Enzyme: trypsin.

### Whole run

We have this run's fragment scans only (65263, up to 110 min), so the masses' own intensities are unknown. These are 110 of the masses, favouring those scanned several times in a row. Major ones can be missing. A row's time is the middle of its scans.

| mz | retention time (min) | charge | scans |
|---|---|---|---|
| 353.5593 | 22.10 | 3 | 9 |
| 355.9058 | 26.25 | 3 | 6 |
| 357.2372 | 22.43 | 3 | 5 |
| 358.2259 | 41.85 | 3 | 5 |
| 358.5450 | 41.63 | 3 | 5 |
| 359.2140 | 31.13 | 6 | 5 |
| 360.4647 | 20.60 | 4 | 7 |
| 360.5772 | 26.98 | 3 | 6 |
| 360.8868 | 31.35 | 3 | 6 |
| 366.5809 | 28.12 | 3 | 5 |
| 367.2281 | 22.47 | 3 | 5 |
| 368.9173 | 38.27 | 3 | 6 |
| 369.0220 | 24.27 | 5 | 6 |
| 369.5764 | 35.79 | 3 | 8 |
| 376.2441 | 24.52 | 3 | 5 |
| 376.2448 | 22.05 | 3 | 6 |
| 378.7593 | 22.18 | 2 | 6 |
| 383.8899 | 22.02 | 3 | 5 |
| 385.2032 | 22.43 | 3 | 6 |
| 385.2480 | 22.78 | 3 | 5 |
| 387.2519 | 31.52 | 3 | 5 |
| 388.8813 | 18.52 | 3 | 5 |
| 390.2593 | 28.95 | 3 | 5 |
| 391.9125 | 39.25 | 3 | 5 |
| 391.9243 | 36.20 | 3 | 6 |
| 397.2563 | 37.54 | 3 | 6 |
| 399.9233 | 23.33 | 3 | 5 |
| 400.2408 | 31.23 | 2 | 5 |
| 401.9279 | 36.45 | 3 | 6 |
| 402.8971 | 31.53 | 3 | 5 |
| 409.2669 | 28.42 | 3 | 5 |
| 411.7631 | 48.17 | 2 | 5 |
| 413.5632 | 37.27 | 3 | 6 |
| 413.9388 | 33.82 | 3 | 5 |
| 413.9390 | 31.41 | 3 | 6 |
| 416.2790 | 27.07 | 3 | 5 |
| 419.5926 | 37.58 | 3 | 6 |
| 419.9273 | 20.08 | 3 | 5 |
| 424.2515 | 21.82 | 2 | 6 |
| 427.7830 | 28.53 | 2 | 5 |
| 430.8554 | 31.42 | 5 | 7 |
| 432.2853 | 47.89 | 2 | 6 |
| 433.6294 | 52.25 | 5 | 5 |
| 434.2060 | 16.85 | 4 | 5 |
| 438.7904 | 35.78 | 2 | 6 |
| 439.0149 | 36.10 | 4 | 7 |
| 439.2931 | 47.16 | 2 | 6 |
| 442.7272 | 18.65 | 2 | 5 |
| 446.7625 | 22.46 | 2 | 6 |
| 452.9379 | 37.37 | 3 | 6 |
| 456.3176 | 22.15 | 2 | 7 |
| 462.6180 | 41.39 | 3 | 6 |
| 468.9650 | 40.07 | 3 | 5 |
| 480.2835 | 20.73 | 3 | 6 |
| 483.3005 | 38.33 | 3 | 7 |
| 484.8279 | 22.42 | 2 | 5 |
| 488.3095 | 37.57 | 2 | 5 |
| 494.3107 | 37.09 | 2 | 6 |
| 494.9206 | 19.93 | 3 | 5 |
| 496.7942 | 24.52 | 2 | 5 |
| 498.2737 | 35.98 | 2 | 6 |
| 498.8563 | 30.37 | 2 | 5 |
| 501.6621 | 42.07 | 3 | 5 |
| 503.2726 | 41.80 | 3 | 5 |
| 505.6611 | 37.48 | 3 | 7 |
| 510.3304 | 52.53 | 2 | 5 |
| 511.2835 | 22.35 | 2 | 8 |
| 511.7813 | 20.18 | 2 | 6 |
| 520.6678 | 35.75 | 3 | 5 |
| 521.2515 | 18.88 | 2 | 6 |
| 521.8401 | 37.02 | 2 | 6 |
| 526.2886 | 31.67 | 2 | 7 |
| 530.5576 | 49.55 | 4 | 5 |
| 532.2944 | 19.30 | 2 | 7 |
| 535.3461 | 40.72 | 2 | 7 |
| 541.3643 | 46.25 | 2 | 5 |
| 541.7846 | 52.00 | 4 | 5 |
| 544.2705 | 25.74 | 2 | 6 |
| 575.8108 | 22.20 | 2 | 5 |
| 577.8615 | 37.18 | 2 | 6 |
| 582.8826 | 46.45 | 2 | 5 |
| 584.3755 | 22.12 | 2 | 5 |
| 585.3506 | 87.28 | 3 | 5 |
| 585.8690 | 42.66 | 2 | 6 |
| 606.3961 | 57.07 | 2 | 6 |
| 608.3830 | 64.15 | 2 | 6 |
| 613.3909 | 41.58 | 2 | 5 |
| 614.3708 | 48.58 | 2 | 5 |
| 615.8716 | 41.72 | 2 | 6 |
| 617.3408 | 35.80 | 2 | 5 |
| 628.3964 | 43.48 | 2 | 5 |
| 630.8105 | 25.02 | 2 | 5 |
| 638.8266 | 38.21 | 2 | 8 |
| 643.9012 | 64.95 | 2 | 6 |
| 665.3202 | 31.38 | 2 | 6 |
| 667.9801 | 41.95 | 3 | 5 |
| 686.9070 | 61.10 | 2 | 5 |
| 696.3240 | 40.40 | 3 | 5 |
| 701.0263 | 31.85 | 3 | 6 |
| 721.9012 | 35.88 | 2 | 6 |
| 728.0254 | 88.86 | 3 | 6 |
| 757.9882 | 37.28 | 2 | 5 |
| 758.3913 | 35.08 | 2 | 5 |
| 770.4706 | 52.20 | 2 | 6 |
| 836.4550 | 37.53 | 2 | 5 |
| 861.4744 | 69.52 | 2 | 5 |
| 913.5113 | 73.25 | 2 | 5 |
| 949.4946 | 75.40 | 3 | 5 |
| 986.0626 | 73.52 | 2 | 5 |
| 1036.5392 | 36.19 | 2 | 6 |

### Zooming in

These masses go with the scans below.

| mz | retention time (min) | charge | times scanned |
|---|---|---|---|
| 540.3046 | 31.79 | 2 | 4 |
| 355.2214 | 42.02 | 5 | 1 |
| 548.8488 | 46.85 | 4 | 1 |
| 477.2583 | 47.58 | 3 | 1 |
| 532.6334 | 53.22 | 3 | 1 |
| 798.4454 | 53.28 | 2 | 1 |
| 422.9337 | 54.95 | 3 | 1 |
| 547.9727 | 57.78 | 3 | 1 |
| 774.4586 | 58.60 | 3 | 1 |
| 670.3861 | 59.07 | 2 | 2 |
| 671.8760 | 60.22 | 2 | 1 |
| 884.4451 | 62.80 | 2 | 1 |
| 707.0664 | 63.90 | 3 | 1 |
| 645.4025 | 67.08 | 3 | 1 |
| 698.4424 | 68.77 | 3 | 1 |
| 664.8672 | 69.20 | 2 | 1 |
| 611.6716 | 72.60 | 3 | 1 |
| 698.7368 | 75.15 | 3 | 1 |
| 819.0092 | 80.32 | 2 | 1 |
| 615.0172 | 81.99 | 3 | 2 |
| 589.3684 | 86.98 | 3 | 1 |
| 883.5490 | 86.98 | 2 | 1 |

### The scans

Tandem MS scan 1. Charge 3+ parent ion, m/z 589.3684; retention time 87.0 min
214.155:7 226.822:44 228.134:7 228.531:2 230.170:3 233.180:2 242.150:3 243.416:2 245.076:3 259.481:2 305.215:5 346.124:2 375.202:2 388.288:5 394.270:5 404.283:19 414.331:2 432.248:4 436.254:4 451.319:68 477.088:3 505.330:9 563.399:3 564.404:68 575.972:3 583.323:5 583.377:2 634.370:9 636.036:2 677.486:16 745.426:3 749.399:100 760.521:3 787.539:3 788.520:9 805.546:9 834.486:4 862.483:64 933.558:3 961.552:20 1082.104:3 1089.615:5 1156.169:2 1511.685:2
Candidate sequences:
1. [+304.2071]-VTEDLVQILK[+304.2071] (confidence 99%)
Peak labels:
214.155 7 internal QI-CO
226.822 44 none
228.134 7 internal VQ
228.531 2 none
230.170 3 none
233.180 2 none
242.150 3 internal QI
243.416 2 none
245.076 3 internal ED
259.481 2 none
305.215 5 tag ion
346.124 2 internal TED
375.202 2 none
388.288 5 none
394.270 5 none
404.283 19 b1
414.331 2 none
432.248 4 none
436.254 4 none
451.319 68 y1
477.088 3 none
505.330 9 b2
563.399 3 none
564.404 68 y2
575.972 3 none
583.323 5 none
583.377 2 none
634.370 9 b3
636.036 2 none
677.486 16 y3
745.426 3 none
749.399 100 b4
760.521 3 none
787.539 3 y4-H2O
788.520 9 y4-NH3
805.546 9 y4
834.486 4 a5
862.483 64 b5
933.558 3 a6
961.552 20 b6
1082.104 3 none
1089.615 5 b7
1156.169 2 none
1511.685 2 none

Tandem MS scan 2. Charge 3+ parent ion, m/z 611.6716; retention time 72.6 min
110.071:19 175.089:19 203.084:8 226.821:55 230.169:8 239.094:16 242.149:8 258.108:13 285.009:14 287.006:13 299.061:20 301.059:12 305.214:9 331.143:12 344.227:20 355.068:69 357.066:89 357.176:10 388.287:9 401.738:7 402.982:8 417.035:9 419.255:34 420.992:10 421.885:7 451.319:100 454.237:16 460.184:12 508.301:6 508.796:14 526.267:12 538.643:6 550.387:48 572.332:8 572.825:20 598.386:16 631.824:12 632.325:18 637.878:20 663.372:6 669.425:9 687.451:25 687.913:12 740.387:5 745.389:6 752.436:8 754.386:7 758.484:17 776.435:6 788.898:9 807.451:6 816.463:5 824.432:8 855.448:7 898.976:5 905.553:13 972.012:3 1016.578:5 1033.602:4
Candidate sequences:
1. AMQEVLQQFAHVK[+304.2071] (confidence 99%)
Peak labels:
110.071 19 H immonium
175.089 19 a2
203.084 8 b2
226.821 55 none
230.169 8 none
239.094 16 none
242.149 8 none
258.108 13 none
285.009 14 none
287.006 13 none
299.061 20 none
301.059 12 none
305.214 9 tag ion
331.143 12 b3
344.227 20 y3(2+)
355.068 69 none
357.066 89 none
357.176 10 internal QEV
388.287 9 none
401.738 7 none
402.982 8 none
417.035 9 none
419.255 34 none
420.992 10 none
421.885 7 none
451.319 100 y1
454.237 16 none
460.184 12 b4
508.301 6 none
508.796 14 y6-NH3(2+)
526.267 12 none
538.643 6 none
550.387 48 y2
572.332 8 none
572.825 20 y7-NH3(2+)
598.386 16 none
631.824 12 none
632.325 18 none
637.878 20 y8(2+)
663.372 6 none
669.425 9 none
687.451 25 y3
687.913 12 none
740.387 5 none
745.389 6 none
752.436 8 none
754.386 7 none
758.484 17 y4
776.435 6 none
788.898 9 none
807.451 6 y11-NH3(2+)
816.463 5 none
824.432 8 none
855.448 7 none
898.976 5 none
905.553 13 y5
972.012 3 none
1016.578 5 y6-NH3
1033.602 4 y6

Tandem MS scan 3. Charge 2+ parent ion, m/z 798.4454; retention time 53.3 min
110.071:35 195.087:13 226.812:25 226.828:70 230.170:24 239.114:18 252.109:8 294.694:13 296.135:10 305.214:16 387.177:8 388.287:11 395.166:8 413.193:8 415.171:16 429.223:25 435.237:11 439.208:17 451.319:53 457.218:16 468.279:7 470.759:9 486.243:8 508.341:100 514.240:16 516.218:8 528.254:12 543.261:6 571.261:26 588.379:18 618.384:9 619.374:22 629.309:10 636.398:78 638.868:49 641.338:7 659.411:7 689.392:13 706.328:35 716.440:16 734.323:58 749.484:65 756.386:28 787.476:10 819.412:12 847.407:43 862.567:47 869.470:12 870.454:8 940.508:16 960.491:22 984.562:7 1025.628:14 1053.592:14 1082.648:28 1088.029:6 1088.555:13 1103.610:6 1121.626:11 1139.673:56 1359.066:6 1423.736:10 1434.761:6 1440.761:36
Candidate sequences:
1. FATHGGYLLQGK[+304.2071] (confidence 99%)
Peak labels:
110.071 35 H immonium
195.087 13 internal HG
226.812 25 none
226.828 70 none
230.170 24 none
239.114 18 internal TH
252.109 8 internal HGG
294.694 13 none
296.135 10 internal THG
305.214 16 tag ion
387.177 8 none
388.287 11 none
395.166 8 none
413.193 8 none
415.171 16 internal HGGY
429.223 25 a4
435.237 11 none
439.208 17 b4-H2O
451.319 53 y1
457.218 16 b4
468.279 7 none
470.759 9 none
486.243 8 a5
508.341 100 y2
514.240 16 b5
516.218 8 none
528.254 12 none
543.261 6 none
571.261 26 b6
588.379 18 none
618.384 9 y3-H2O
619.374 22 y3-NH3
629.309 10 none
636.398 78 y3
638.868 49 y9(2+)
641.338 7 none
659.411 7 none
689.392 13 y10(2+)
706.328 35 a7
716.440 16 none
734.323 58 b7
749.484 65 y4
756.386 28 none
787.476 10 none
819.412 12 a8
847.407 43 b8
862.567 47 y5
869.470 12 none
870.454 8 none
940.508 16 none
960.491 22 b9
984.562 7 none
1025.628 14 y6
1053.592 14 none
1082.648 28 y7
1088.029 6 none
1088.555 13 b10
1103.610 6 none
1121.626 11 none
1139.673 56 y8
1359.066 6 none
1423.736 10 none
1434.761 6 none
1440.761 36 none

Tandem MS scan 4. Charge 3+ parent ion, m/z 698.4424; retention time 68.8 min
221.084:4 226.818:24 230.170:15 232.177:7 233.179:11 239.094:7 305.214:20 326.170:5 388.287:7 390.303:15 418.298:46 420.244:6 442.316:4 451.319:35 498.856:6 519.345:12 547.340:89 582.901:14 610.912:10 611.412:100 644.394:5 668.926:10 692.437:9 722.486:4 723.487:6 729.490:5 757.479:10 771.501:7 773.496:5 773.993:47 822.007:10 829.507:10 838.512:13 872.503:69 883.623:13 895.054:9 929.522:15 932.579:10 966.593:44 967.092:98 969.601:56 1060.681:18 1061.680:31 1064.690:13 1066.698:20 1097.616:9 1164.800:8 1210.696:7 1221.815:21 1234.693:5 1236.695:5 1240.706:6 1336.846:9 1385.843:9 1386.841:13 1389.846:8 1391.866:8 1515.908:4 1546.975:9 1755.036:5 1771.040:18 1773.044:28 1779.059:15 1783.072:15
Candidate sequences:
1. [+304.2071]-LEPLDGPALK[+304.2071]K[+304.2071] (confidence 75%)
2. [+304.2071]-LEPLDGPAIK[+304.2071]K[+304.2071] (confidence 20%)
The sequence fits with Ile and with Leu.
Peak labels, taking the likeliest candidate:
221.084 4 none
226.818 24 none
230.170 15 none
232.177 7 none
233.179 11 none
239.094 7 none
305.214 20 tag ion
326.170 5 internal PLD
388.287 7 none
390.303 15 a1
418.298 46 b1
420.244 6 none
442.316 4 y2(2+)
451.319 35 y1
498.856 6 y3(2+)
519.345 12 a2
547.340 89 b2
582.901 14 y5(2+)
610.912 10 none
611.412 100 y6(2+)
644.394 5 b3
668.926 10 y7(2+)
692.437 9 parent-H2O(3+)
722.486 4 none
723.487 6 none
729.490 5 none
757.479 10 b4
771.501 7 none
773.496 5 none
773.993 47 y9(2+)
822.007 10 b10(2+)
829.507 10 y10-H2O(2+)
838.512 13 y10(2+)
872.503 69 b5
883.623 13 y2
895.054 9 none
929.522 15 b6
932.579 10 none
966.593 44 none
967.092 98 none
969.601 56 none
1060.681 18 none
1061.680 31 none
1064.690 13 none
1066.698 20 none
1097.616 9 b8
1164.800 8 y5
1210.696 7 b9
1221.815 21 y6
1234.693 5 none
1236.695 5 none
1240.706 6 none
1336.846 9 y7
1385.843 9 none
1386.841 13 none
1389.846 8 none
1391.866 8 none
1515.908 4 none
1546.975 9 y9
1755.036 5 none
1771.040 18 none
1773.044 28 none
1779.059 15 none
1783.072 15 none

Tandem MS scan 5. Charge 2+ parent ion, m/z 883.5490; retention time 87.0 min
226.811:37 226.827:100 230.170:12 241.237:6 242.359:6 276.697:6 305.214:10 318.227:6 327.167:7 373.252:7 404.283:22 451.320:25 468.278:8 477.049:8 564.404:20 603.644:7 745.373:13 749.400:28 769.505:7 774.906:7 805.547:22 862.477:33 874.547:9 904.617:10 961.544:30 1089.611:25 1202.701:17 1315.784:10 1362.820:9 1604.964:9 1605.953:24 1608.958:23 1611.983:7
Same neutral mass as scan 1, at another charge and at about the same time. Shared peaks include that scan's b1, b4, b5, b6, b7, y1, y2 and y4.
Candidate sequences:
1. [+304.2071]-VTEDLVQILK[+304.2071] (confidence 99%)
Peak labels:
226.811 37 none
226.827 100 none
230.170 12 none
241.237 6 none
242.359 6 none
276.697 6 none
305.214 10 tag ion
318.227 6 none
327.167 7 none
373.252 7 none
404.283 22 b1
451.320 25 y1
468.278 8 none
477.049 8 none
564.404 20 y2
603.644 7 none
745.373 13 none
749.400 28 b4
769.505 7 none
774.906 7 none
805.547 22 y4
862.477 33 b5
874.547 9 parent-H2O(2+)
904.617 10 y5
961.544 30 b6
1089.611 25 b7
1202.701 17 b8
1315.784 10 b9
1362.820 9 y9
1604.964 9 none
1605.953 24 none
1608.958 23 none
1611.983 7 none

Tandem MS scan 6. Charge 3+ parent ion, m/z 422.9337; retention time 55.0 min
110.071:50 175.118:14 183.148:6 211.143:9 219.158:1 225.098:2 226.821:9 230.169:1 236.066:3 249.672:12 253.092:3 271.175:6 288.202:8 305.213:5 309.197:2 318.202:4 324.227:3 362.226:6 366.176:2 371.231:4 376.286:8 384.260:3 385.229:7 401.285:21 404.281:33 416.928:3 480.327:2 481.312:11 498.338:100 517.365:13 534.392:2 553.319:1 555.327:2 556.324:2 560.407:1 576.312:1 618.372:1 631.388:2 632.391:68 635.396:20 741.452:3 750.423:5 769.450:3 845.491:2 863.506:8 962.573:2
Candidate sequences:
1. [+304.2071]-VIDHPLLR (confidence 99%)
Peak labels:
110.071 50 H immonium
175.118 14 y1
183.148 6 internal PL-CO
211.143 9 internal PL
219.158 1 none
225.098 2 internal DH-CO
226.821 9 none
230.169 1 none
236.066 3 none
249.672 12 y4(2+)
253.092 3 internal DH
271.175 6 y2-NH3
288.202 8 y2
305.213 5 tag ion
309.197 2 none
318.202 4 y5(2+)
324.227 3 internal PLL
362.226 6 none
366.176 2 internal IDH
371.231 4 none
376.286 8 a1
384.260 3 y3-NH3
385.229 7 b4(2+)
401.285 21 y3
404.281 33 b1
416.928 3 parent-H2O(3+)
480.327 2 y4-H2O
481.312 11 y4-NH3
498.338 100 y4
517.365 13 b2
534.392 2 none
553.319 1 none
555.327 2 none
556.324 2 none
560.407 1 none
576.312 1 none
618.372 1 y5-NH3
631.388 2 none
632.391 68 b3
635.396 20 y5
741.452 3 a4
750.423 5 y6
769.450 3 b4
845.491 2 y7-H2O
863.506 8 y7
962.573 2 none

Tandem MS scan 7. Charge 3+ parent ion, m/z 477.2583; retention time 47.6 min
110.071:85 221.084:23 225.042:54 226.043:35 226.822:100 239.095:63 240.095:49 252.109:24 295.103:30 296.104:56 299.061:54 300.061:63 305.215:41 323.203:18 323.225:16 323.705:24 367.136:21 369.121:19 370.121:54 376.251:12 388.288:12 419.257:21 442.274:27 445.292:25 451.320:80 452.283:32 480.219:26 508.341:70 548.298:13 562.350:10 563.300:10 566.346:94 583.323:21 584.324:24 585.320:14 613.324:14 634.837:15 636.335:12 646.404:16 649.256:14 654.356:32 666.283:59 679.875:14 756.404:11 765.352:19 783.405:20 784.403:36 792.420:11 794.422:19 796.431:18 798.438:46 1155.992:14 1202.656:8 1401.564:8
Candidate sequences:
1. NHDIADVVDK[+304.2071] (confidence 99%)
Peak labels:
110.071 85 H immonium
221.084 23 none
225.042 54 none
226.043 35 none
226.822 100 none
239.095 63 none
240.095 49 none
252.109 24 b2
295.103 30 none
296.104 56 none
299.061 54 none
300.061 63 none
305.215 41 tag ion
323.203 18 none
323.225 16 none
323.705 24 none
367.136 21 b3
369.121 19 none
370.121 54 none
376.251 12 none
388.288 12 none
419.257 21 none
442.274 27 none
445.292 25 none
451.320 80 y1
452.283 32 none
480.219 26 b4
508.341 70 none
548.298 13 none
562.350 10 none
563.300 10 none
566.346 94 y2
583.323 21 none
584.324 24 none
585.320 14 none
613.324 14 none
634.837 15 none
636.335 12 none
646.404 16 none
649.256 14 b6-NH3
654.356 32 none
666.283 59 b6
679.875 14 none
756.404 11 none
765.352 19 b7
783.405 20 none
784.403 36 none
792.420 11 none
794.422 19 none
796.431 18 none
798.438 46 none
1155.992 14 none
1202.656 8 none
1401.564 8 none

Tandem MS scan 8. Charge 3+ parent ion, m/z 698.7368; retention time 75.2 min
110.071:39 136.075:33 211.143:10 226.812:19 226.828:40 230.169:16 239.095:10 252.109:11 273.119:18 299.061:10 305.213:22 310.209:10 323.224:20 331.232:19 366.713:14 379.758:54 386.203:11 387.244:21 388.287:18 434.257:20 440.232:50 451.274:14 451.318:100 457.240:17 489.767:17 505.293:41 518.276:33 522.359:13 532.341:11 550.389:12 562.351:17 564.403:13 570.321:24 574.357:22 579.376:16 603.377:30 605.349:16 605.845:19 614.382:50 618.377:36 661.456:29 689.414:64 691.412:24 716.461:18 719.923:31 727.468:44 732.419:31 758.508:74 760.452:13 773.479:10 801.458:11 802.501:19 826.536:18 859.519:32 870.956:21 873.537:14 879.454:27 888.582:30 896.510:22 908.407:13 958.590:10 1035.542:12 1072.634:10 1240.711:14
Candidate sequences:
1. [+304.2071]-GEIAGM[+15.9949]VGMVAPPLK[+304.2071] (confidence 98%)
Peak labels:
110.071 39 none
136.075 33 none
211.143 10 none
226.812 19 none
226.828 40 none
230.169 16 none
239.095 10 none
252.109 11 none
273.119 18 none
299.061 10 none
305.213 22 tag ion
310.209 10 none
323.224 20 none
331.232 19 y3(2+)
366.713 14 none
379.758 54 y4(2+)
386.203 11 none
387.244 21 none
388.287 18 none
434.257 20 none
440.232 50 none
451.274 14 none
451.318 100 y1
457.240 17 none
489.767 17 none
505.293 41 none
518.276 33 none
522.359 13 none
532.341 11 none
550.389 12 none
562.351 17 none
564.403 13 y2
570.321 24 none
574.357 22 none
579.376 16 none
603.377 30 none
605.349 16 none
605.845 19 none
614.382 50 none
618.377 36 none
661.456 29 y3
689.414 64 none
691.412 24 none
716.461 18 none
719.923 31 none
727.468 44 none
732.419 31 b5
758.508 74 y4
760.452 13 none
773.479 10 none
801.458 11 none
802.501 19 none
826.536 18 none
859.519 32 none
870.956 21 none
873.537 14 none
879.454 27 b6
888.582 30 none
896.510 22 none
908.407 13 none
958.590 10 none
1035.542 12 b8
1072.634 10 none
1240.711 14 none

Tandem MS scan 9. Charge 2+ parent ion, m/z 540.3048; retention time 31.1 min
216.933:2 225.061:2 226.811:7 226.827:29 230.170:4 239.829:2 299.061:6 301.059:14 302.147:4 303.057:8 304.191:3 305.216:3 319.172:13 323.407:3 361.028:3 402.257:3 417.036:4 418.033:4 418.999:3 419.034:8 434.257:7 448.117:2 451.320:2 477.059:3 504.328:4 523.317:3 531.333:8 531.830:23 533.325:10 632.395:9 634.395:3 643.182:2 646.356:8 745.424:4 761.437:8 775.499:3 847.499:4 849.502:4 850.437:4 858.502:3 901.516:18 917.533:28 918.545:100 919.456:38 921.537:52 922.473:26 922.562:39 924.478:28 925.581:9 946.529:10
Candidate sequences:
1. [+304.2071]-EVVESGR (confidence 90%)
Peak labels:
216.933 2 none
225.061 2 none
226.811 7 none
226.827 29 none
230.170 4 none
239.829 2 none
299.061 6 none
301.059 14 none
302.147 4 y3-NH3
303.057 8 none
304.191 3 none
305.216 3 tag ion
319.172 13 y3
323.407 3 none
361.028 3 none
402.257 3 none
417.036 4 none
418.033 4 none
418.999 3 none
419.034 8 none
434.257 7 b1
448.117 2 none
451.320 2 none
477.059 3 none
504.328 4 none
523.317 3 none
531.333 8 none
531.830 23 none
533.325 10 b2
632.395 9 b3
634.395 3 none
643.182 2 none
646.356 8 y6
745.424 4 none
761.437 8 b4
775.499 3 none
847.499 4 none
849.502 4 none
850.437 4 none
858.502 3 none
901.516 18 none
917.533 28 none
918.545 100 none
919.456 38 none
921.537 52 none
922.473 26 none
922.562 39 none
924.478 28 none
925.581 9 none
946.529 10 none

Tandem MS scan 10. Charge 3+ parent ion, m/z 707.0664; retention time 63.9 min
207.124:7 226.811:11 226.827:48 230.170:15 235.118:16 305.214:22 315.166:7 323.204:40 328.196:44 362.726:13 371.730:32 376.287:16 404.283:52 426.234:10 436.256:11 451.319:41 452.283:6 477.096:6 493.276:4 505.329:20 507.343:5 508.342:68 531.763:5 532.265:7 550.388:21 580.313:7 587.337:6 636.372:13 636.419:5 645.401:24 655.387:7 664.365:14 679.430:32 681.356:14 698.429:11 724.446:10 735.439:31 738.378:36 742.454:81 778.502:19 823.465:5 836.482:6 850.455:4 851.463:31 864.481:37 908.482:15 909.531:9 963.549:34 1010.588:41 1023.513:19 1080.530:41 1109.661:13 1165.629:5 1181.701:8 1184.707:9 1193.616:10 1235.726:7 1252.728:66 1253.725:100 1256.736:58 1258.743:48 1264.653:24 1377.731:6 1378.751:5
Candidate sequences:
1. [+304.2071]-MGSTGIGN[+0.9840]GIAIPHGK[+304.2071] (confidence 99%)
Peak labels:
207.124 7 none
226.811 11 none
226.827 48 none
230.170 15 none
235.118 16 none
305.214 22 tag ion
315.166 7 none
323.204 40 y3(2+)
328.196 44 none
362.726 13 none
371.730 32 y4(2+)
376.287 16 none
404.283 52 none
426.234 10 none
436.256 11 b1
451.319 41 y1
452.283 6 none
477.096 6 none
493.276 4 b2
505.329 20 none
507.343 5 none
508.342 68 y2
531.763 5 none
532.265 7 none
550.388 21 none
580.313 7 b3
587.337 6 none
636.372 13 none
636.419 5 none
645.401 24 y3
655.387 7 none
664.365 14 none
679.430 32 none
681.356 14 b4
698.429 11 none
724.446 10 y4-H2O
735.439 31 none
738.378 36 b5
742.454 81 y4
778.502 19 none
823.465 5 a6
836.482 6 none
850.455 4 none
851.463 31 b6
864.481 37 none
908.482 15 b7
909.531 9 none
963.549 34 none
1010.588 41 none
1023.513 19 b8
1080.530 41 b9
1109.661 13 none
1165.629 5 none
1181.701 8 none
1184.707 9 none
1193.616 10 b10
1235.726 7 none
1252.728 66 none
1253.725 100 none
1256.736 58 none
1258.743 48 none
1264.653 24 b11
1377.731 6 b12
1378.751 5 none

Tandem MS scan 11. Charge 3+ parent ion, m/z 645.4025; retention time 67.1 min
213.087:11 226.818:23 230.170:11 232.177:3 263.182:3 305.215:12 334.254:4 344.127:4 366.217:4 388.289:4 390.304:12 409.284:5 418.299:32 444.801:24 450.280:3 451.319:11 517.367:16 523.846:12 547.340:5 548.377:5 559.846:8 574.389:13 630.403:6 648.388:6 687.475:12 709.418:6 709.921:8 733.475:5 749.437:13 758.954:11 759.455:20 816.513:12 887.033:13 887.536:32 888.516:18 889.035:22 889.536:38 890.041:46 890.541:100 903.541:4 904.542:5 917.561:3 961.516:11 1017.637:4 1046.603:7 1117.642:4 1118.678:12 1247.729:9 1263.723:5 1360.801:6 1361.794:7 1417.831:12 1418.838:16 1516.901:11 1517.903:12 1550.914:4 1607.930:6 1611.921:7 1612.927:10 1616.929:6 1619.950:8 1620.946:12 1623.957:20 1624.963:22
Candidate sequences:
1. [+304.2071]-IVGLQ[+0.9840]TEAPLK[+304.2071]R (confidence 99%)
Peak labels:
213.087 11 none
226.818 23 none
230.170 11 none
232.177 3 none
263.182 3 none
305.215 12 tag ion
334.254 4 none
344.127 4 none
366.217 4 none
388.289 4 none
390.304 12 a1
409.284 5 y4(2+)
418.299 32 b1
444.801 24 y5(2+)
450.280 3 none
451.319 11 none
517.367 16 b2
523.846 12 none
547.340 5 none
548.377 5 none
559.846 8 y7(2+)
574.389 13 b3
630.403 6 none
648.388 6 none
687.475 12 b4
709.418 6 y10(2+)
709.921 8 y10(2+) 13C
733.475 5 none
749.437 13 none
758.954 11 y11(2+)
759.455 20 none
816.513 12 b5
887.033 13 none
887.536 32 none
888.516 18 none
889.035 22 none
889.536 38 none
890.041 46 none
890.541 100 none
903.541 4 none
904.542 5 none
917.561 3 b6
961.516 11 none
1017.637 4 y6
1046.603 7 b7
1117.642 4 b8
1118.678 12 y7
1247.729 9 y8
1263.723 5 none
1360.801 6 y9
1361.794 7 y9 13C
1417.831 12 y10
1418.838 16 y10 13C
1516.901 11 y11
1517.903 12 y11 13C
1550.914 4 none
1607.930 6 none
1611.921 7 none
1612.927 10 none
1616.929 6 none
1619.950 8 none
1620.946 12 none
1623.957 20 none
1624.963 22 none

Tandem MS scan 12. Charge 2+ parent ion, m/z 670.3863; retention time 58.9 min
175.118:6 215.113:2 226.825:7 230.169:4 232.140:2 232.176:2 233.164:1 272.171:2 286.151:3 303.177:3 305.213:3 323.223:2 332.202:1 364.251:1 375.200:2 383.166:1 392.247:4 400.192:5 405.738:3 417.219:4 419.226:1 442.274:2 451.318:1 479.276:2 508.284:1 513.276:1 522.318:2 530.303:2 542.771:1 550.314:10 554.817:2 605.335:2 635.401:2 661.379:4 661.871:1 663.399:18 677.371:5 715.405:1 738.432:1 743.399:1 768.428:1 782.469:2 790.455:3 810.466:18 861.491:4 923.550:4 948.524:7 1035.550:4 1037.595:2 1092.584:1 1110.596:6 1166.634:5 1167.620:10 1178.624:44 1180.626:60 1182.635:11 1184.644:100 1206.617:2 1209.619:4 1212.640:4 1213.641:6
Candidate sequences:
1. [+304.2071]-SSAIFINAGR (confidence 99%)
Peak labels:
175.118 6 y1
215.113 2 y2-NH3
226.825 7 none
230.169 4 none
232.140 2 y2
232.176 2 none
233.164 1 none
272.171 2 none
286.151 3 y3-NH3
303.177 3 y3
305.213 3 tag ion
323.223 2 none
332.202 1 none
364.251 1 a1
375.200 2 internal FIN
383.166 1 none
392.247 4 b1
400.192 5 y4-NH3
405.738 3 none
417.219 4 y4
419.226 1 internal SAIF
442.274 2 none
451.318 1 none
479.276 2 b2
508.284 1 none
513.276 1 y5-NH3
522.318 2 a3
530.303 2 y5
542.771 1 none
550.314 10 b3
554.817 2 none
605.335 2 none
635.401 2 a4
661.379 4 parent-H2O(2+)
661.871 1 parent-NH3(2+)
663.399 18 b4
677.371 5 y6
715.405 1 none
738.432 1 none
743.399 1 none
768.428 1 none
782.469 2 a5
790.455 3 y7
810.466 18 b5
861.491 4 y8
923.550 4 b6
948.524 7 y9
1035.550 4 none
1037.595 2 b7
1092.584 1 none
1110.596 6 none
1166.634 5 none
1167.620 10 none
1178.624 44 none
1180.626 60 none
1182.635 11 none
1184.644 100 none
1206.617 2 none
1209.619 4 none
1212.640 4 none
1213.641 6 none

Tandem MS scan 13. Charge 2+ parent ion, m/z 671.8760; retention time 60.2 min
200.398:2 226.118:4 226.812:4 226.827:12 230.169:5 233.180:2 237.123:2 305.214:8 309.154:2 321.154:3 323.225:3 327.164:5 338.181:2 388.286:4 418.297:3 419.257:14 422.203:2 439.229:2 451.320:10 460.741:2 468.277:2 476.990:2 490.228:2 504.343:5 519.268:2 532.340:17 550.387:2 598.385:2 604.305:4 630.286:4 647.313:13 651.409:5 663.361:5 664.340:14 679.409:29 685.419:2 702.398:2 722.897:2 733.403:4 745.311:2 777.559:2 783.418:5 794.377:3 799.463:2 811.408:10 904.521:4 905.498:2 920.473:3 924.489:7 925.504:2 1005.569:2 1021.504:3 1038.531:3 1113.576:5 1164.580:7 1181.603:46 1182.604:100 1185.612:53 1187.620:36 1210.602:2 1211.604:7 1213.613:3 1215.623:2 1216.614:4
Candidate sequences:
1. [+304.2071]-NIFPQTYR (confidence 99%)
Peak labels:
200.398 2 none
226.118 4 none
226.812 4 none
226.827 12 none
230.169 5 none
233.180 2 none
237.123 2 none
305.214 8 tag ion
309.154 2 internal PQT-H2O
321.154 3 y2-NH3
323.225 3 none
327.164 5 internal PQT
338.181 2 y2
388.286 4 none
418.297 3 none
419.257 14 b1
422.203 2 y3-NH3
439.229 2 y3
451.320 10 none
460.741 2 none
468.277 2 none
476.990 2 none
490.228 2 internal PQTY
504.343 5 a2
519.268 2 none
532.340 17 b2
550.387 2 none
598.385 2 none
604.305 4 none
630.286 4 none
647.313 13 y5-NH3
651.409 5 a3
663.361 5 parent-NH3(2+)
664.340 14 y5
679.409 29 b3
685.419 2 none
702.398 2 none
722.897 2 none
733.403 4 none
745.311 2 none
777.559 2 none
783.418 5 none
794.377 3 y6-NH3
799.463 2 none
811.408 10 y6
904.521 4 b5
905.498 2 none
920.473 3 none
924.489 7 y7
925.504 2 none
1005.569 2 b6
1021.504 3 none
1038.531 3 none
1113.576 5 none
1164.580 7 none
1181.603 46 none
1182.604 100 none
1185.612 53 none
1187.620 36 none
1210.602 2 none
1211.604 7 none
1213.613 3 none
1215.623 2 none
1216.614 4 none

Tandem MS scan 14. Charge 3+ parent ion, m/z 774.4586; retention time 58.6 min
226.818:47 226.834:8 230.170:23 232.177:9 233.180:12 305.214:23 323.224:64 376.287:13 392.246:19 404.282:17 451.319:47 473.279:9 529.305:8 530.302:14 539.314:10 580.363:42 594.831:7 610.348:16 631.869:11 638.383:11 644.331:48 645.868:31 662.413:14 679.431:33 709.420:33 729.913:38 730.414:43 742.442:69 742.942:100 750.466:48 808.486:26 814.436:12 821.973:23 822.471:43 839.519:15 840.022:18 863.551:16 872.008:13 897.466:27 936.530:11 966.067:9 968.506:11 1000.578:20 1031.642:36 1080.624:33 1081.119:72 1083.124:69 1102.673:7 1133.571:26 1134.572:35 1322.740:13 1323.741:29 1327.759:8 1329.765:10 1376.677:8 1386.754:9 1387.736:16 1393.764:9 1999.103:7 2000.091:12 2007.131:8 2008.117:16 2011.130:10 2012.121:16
Candidate sequences: none found

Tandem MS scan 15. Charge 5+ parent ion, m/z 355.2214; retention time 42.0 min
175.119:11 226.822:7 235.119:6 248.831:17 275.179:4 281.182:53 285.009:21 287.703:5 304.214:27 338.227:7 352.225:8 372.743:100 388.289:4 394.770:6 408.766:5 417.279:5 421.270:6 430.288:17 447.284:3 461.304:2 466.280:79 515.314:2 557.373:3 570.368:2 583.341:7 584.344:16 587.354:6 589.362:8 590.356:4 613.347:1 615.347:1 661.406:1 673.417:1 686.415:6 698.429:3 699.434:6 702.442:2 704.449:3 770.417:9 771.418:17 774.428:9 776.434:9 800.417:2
Candidate sequences:
1. [+304.2071]-LRELDPHK[+304.2071]R (confidence 99%)
Peak labels:
175.119 11 y1
226.822 7 none
235.119 6 internal PH
248.831 17 y3(3+)
275.179 4 none
281.182 53 y4(3+)
285.009 21 none
287.703 5 b2(2+)
304.214 27 y2(2+)
338.227 7 none
352.225 8 b3(2+)
372.743 100 y3(2+)
388.289 4 none
394.770 6 none
408.766 5 b4(2+)
417.279 5 none
421.270 6 y4(2+)
430.288 17 none
447.284 3 none
461.304 2 none
466.280 79 b5(2+)
515.314 2 none
557.373 3 b2-NH3
570.368 2 internal HK[+304.2071]
583.341 7 b7(2+)
584.344 16 none
587.354 6 none
589.362 8 none
590.356 4 none
613.347 1 none
615.347 1 none
661.406 1 none
673.417 1 none
686.415 6 b3-NH3
698.429 3 none
699.434 6 none
702.442 2 none
704.449 3 none
770.417 9 none
771.418 17 none
774.428 9 none
776.434 9 none
800.417 2 none

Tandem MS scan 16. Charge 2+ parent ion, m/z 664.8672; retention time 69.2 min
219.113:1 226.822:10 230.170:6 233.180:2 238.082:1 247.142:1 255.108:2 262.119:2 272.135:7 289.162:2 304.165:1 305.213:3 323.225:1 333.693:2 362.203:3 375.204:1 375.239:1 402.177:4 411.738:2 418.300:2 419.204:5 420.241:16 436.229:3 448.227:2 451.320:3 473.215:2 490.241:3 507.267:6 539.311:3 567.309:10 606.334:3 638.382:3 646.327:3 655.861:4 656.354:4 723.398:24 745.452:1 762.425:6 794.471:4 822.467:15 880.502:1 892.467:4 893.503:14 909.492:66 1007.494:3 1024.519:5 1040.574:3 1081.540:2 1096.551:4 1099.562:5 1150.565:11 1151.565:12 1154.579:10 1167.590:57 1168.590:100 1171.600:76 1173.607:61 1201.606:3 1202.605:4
Candidate sequences:
1. [+304.2071]-DFVGVAFNR (confidence 99%)
Peak labels:
219.113 1 none
226.822 10 none
230.170 6 none
233.180 2 none
238.082 1 none
247.142 1 none
255.108 2 none
262.119 2 none
272.135 7 y2-NH3
289.162 2 y2
304.165 1 internal FVG
305.213 3 tag ion
323.225 1 none
333.693 2 none
362.203 3 none
375.204 1 internal GVAF
375.239 1 none
402.177 4 none
411.738 2 none
418.300 2 none
419.204 5 y3-NH3
420.241 16 b1
436.229 3 y3
448.227 2 none
451.320 3 none
473.215 2 none
490.241 3 y4-NH3
507.267 6 y4
539.311 3 a2
567.309 10 b2
606.334 3 y5
638.382 3 a3
646.327 3 y6-NH3
655.861 4 parent-H2O(2+)
656.354 4 parent-NH3(2+)
723.398 24 b4
745.452 1 none
762.425 6 y7
794.471 4 a5
822.467 15 b5
880.502 1 none
892.467 4 y8-NH3
893.503 14 b6
909.492 66 y8
1007.494 3 none
1024.519 5 none
1040.574 3 b7
1081.540 2 none
1096.551 4 none
1099.562 5 none
1150.565 11 none
1151.565 12 none
1154.579 10 none
1167.590 57 none
1168.590 100 none
1171.600 76 none
1173.607 61 none
1201.606 3 none
1202.605 4 none

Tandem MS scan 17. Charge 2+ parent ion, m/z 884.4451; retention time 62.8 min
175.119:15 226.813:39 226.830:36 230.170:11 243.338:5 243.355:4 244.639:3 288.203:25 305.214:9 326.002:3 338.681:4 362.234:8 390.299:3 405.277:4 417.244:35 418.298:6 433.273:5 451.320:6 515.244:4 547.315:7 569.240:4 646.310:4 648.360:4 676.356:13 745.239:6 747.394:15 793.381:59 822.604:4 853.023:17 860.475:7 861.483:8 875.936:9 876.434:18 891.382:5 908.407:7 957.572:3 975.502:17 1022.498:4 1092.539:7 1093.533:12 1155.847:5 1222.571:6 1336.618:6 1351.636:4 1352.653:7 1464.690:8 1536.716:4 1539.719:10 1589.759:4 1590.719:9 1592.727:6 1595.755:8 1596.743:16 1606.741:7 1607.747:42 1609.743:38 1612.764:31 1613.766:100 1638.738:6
Candidate sequences:
1. [+304.2071]-GANEAIDFNDELR (confidence 99%)
Peak labels:
175.119 15 y1
226.813 39 none
226.830 36 none
230.170 11 none
243.338 5 none
243.355 4 none
244.639 3 none
288.203 25 y2
305.214 9 tag ion
326.002 3 none
338.681 4 none
362.234 8 b1
390.299 3 none
405.277 4 a2
417.244 35 y3
418.298 6 none
433.273 5 b2
451.320 6 none
515.244 4 y4-NH3
547.315 7 b3
569.240 4 none
646.310 4 y5
648.360 4 a4
676.356 13 b4
745.239 6 none
747.394 15 b5
793.381 59 y6
822.604 4 none
853.023 17 none
860.475 7 b6
861.483 8 b6 13C
875.936 9 parent-NH3(2+)
876.434 18 parent-NH3(2+) 13C
891.382 5 y7-NH3
908.407 7 y7
957.572 3 none
975.502 17 b7
1022.498 4 none
1092.539 7 y9
1093.533 12 none
1155.847 5 none
1222.571 6 none
1336.618 6 none
1351.636 4 b10
1352.653 7 none
1464.690 8 none
1536.716 4 none
1539.719 10 none
1589.759 4 none
1590.719 9 none
1592.727 6 none
1595.755 8 none
1596.743 16 none
1606.741 7 none
1607.747 42 none
1609.743 38 none
1612.764 31 none
1613.766 100 none
1638.738 6 none

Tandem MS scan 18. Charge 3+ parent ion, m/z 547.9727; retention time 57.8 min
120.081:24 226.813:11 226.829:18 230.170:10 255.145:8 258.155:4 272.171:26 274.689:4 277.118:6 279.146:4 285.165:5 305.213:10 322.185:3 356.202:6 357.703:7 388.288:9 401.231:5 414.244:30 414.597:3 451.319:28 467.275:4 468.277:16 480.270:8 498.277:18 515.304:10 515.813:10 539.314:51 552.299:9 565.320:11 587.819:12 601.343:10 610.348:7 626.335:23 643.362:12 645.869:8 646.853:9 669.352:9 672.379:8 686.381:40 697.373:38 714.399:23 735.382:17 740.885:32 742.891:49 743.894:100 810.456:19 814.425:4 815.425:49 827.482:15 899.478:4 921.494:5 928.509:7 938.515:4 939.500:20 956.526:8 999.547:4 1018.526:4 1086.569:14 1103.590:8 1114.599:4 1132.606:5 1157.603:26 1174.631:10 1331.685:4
Candidate sequences:
1. [+304.2071]-YAFELAQSRPR (confidence 99%)
Peak labels:
120.081 24 F immonium
226.813 11 none
226.829 18 none
230.170 10 none
255.145 8 y2-NH3
258.155 4 y4(2+)
272.171 26 y2
274.689 4 none
277.118 6 internal FE
279.146 4 none
285.165 5 none
305.213 10 tag ion
322.185 3 y5(2+)
356.202 6 none
357.703 7 y6(2+)
388.288 9 none
401.231 5 none
414.244 30 y7(2+)
414.597 3 none
451.319 28 none
467.275 4 none
468.277 16 b1
480.270 8 none
498.277 18 y4-NH3
515.304 10 y4
515.813 10 none
539.314 51 b2
552.299 9 y9(2+)
565.320 11 none
587.819 12 y10(2+)
601.343 10 none
610.348 7 none
626.335 23 y5-NH3
643.362 12 y5
645.869 8 none
646.853 9 none
669.352 9 none
672.379 8 none
686.381 40 b3
697.373 38 y6-NH3
714.399 23 y6
735.382 17 none
740.885 32 none
742.891 49 none
743.894 100 none
810.456 19 y7-NH3
814.425 4 none
815.425 49 b4
827.482 15 y7
899.478 4 none
921.494 5 none
928.509 7 b5
938.515 4 y8-H2O
939.500 20 y8-NH3
956.526 8 y8
999.547 4 b6
1018.526 4 none
1086.569 14 y9-NH3
1103.590 8 y9
1114.599 4 none
1132.606 5 none
1157.603 26 y10-NH3
1174.631 10 y10
1331.685 4 none

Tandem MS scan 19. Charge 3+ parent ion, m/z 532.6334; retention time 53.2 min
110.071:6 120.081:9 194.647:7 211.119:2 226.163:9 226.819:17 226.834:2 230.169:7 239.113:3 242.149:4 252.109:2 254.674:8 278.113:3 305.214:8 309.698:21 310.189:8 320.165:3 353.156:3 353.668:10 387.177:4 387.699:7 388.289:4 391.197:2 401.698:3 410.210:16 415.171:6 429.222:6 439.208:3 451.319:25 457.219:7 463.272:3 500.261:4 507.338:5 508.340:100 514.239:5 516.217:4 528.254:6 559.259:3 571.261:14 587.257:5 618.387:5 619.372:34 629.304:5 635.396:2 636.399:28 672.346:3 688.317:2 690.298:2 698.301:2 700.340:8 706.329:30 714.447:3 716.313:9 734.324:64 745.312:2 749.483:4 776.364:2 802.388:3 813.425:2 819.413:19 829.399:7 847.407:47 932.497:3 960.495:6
Same neutral mass as scan 3, in a different charge state and at about the same time. Shared peaks include scan 3's b6, b7, b8, b9, y1, y2, y3 and y4.
Candidate sequences:
1. FATHGGYLLQGK[+304.2071] (confidence 99%)
Peak labels:
110.071 6 H immonium
120.081 9 F immonium
194.647 7 none
211.119 2 internal TH-CO
226.163 9 y1(2+)
226.819 17 none
226.834 2 none
230.169 7 none
239.113 3 internal TH
242.149 4 internal LQ
252.109 2 internal HGG
254.674 8 y2(2+)
278.113 3 internal GGY
305.214 8 tag ion
309.698 21 none
310.189 8 y3-NH3(2+)
320.165 3 none
353.156 3 internal THGG
353.668 10 none
387.177 4 none
387.699 7 none
388.289 4 none
391.197 2 internal GGYL
401.698 3 none
410.210 16 none
415.171 6 internal HGGY
429.222 6 a4
439.208 3 b4-H2O
451.319 25 y1
457.219 7 b4
463.272 3 none
500.261 4 none
507.338 5 none
508.340 100 y2
514.239 5 b5
516.217 4 none
528.254 6 none
559.259 3 none
571.261 14 b6
587.257 5 none
618.387 5 y3-H2O
619.372 34 y3-NH3
629.304 5 none
635.396 2 none
636.399 28 y3
672.346 3 none
688.317 2 none
690.298 2 none
698.301 2 none
700.340 8 none
706.329 30 a7
714.447 3 none
716.313 9 b7-H2O
734.324 64 b7
745.312 2 none
749.483 4 y4
776.364 2 none
802.388 3 none
813.425 2 none
819.413 19 a8
829.399 7 b8-H2O
847.407 47 b8
932.497 3 a9
960.495 6 b9

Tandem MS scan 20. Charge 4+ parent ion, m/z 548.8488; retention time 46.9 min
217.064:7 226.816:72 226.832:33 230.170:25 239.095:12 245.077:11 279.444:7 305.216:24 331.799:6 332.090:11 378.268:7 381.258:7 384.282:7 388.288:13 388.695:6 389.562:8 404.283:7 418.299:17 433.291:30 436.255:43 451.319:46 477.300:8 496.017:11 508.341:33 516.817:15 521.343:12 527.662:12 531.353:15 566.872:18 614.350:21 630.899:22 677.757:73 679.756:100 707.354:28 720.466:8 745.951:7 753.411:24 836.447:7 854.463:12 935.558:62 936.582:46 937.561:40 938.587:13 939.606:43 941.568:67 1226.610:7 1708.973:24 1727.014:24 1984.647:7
Candidate sequences: no reliable match

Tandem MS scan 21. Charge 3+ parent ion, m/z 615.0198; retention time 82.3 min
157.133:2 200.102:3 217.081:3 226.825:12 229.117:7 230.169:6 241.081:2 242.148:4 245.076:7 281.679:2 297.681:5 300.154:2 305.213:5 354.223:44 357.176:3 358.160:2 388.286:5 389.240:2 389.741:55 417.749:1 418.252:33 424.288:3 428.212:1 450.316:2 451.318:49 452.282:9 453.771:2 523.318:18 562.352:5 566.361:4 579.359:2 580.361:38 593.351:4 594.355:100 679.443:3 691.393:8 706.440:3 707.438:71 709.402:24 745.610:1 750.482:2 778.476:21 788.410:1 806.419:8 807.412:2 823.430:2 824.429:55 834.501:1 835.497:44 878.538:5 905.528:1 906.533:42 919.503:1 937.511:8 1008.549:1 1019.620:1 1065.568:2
Candidate sequences:
1. [+304.2071]-FAALAGAIDEEK[+304.2071] (confidence 99%)
Peak labels:
157.133 2 none
200.102 3 internal AGA
217.081 3 internal DE-CO
226.825 12 none
229.117 7 internal ID
230.169 6 none
241.081 2 none
242.148 4 internal LAG
245.076 7 internal DE
281.679 2 y2-H2O(2+)
297.681 5 none
300.154 2 internal AID
305.213 5 tag ion
354.223 44 none
357.176 3 internal GAID
358.160 2 internal IDE
388.286 5 none
389.240 2 none
389.741 55 none
417.749 1 none
418.252 33 none
424.288 3 a1
428.212 1 none
450.316 2 none
451.318 49 y1
452.282 9 b1
453.771 2 none
523.318 18 b2
562.352 5 y2-H2O
566.361 4 a3
579.359 2 none
580.361 38 y2
593.351 4 none
594.355 100 b3
679.443 3 a4
691.393 8 y3-H2O
706.440 3 none
707.438 71 b4
709.402 24 y3
745.610 1 none
750.482 2 a5
778.476 21 b5
788.410 1 none
806.419 8 y4-H2O
807.412 2 none
823.430 2 none
824.429 55 y4
834.501 1 none
835.497 44 b6
878.538 5 a7
905.528 1 none
906.533 42 b7
919.503 1 y5-H2O
937.511 8 y5
1008.549 1 y6
1019.620 1 b8
1065.568 2 y7

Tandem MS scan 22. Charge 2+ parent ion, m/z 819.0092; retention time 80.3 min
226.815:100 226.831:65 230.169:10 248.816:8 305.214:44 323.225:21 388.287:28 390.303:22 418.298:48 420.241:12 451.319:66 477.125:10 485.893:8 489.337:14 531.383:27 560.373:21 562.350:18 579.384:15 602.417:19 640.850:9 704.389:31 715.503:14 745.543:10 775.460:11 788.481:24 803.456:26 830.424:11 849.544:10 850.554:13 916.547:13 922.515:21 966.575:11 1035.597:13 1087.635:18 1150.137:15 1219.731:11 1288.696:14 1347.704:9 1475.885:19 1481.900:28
Candidate sequences:
1. [+304.2071]-LLALENEVK[+304.2071] (confidence 99%)
Peak labels:
226.815 100 none
226.831 65 none
230.169 10 none
248.816 8 none
305.214 44 tag ion
323.225 21 none
388.287 28 none
390.303 22 a1
418.298 48 b1
420.241 12 none
451.319 66 y1
477.125 10 none
485.893 8 none
489.337 14 none
531.383 27 b2
560.373 21 none
562.350 18 none
579.384 15 none
602.417 19 b3
640.850 9 none
704.389 31 none
715.503 14 b4
745.543 10 none
775.460 11 y4-H2O
788.481 24 none
803.456 26 none
830.424 11 none
849.544 10 none
850.554 13 none
916.547 13 none
922.515 21 y5
966.575 11 none
1035.597 13 y6
1087.635 18 b7
1150.137 15 none
1219.731 11 y8
1288.696 14 none
1347.704 9 none
1475.885 19 none
1481.900 28 none

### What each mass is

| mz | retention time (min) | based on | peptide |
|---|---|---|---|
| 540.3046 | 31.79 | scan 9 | [+304.2071]-EVVESGR |
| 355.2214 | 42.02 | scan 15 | [+304.2071]-LRELDPHK[+304.2071]R |
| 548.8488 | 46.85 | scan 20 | no label |
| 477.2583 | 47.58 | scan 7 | NHDIADVVDK[+304.2071] |
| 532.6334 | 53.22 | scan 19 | FATHGGYLLQGK[+304.2071] |
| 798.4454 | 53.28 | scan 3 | FATHGGYLLQGK[+304.2071] |
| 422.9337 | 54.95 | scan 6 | [+304.2071]-VIDHPLLR |
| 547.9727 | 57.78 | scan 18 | [+304.2071]-YAFELAQSRPR |
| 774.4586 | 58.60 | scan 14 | no label |
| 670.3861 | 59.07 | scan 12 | [+304.2071]-SSAIFINAGR |
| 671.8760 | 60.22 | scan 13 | [+304.2071]-NIFPQTYR |
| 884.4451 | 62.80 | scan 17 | [+304.2071]-GANEAIDFNDELR |
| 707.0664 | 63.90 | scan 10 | [+304.2071]-MGSTGIGN[+0.9840]GIAIPHGK[+304.2071] |
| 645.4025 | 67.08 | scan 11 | [+304.2071]-IVGLQ[+0.9840]TEAPLK[+304.2071]R |
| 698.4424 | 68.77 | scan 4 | [+304.2071]-LEPLDGPALK[+304.2071]K[+304.2071] (I or L uncertain) |
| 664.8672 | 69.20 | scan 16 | [+304.2071]-DFVGVAFNR |
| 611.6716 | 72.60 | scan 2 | AMQEVLQQFAHVK[+304.2071] |
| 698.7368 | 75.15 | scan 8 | [+304.2071]-GEIAGM[+15.9949]VGMVAPPLK[+304.2071] |
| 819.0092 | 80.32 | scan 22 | [+304.2071]-LLALENEVK[+304.2071] |
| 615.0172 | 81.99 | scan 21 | [+304.2071]-FAALAGAIDEEK[+304.2071] |
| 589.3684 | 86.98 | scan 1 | [+304.2071]-VTEDLVQILK[+304.2071] |
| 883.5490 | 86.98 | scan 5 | [+304.2071]-VTEDLVQILK[+304.2071] |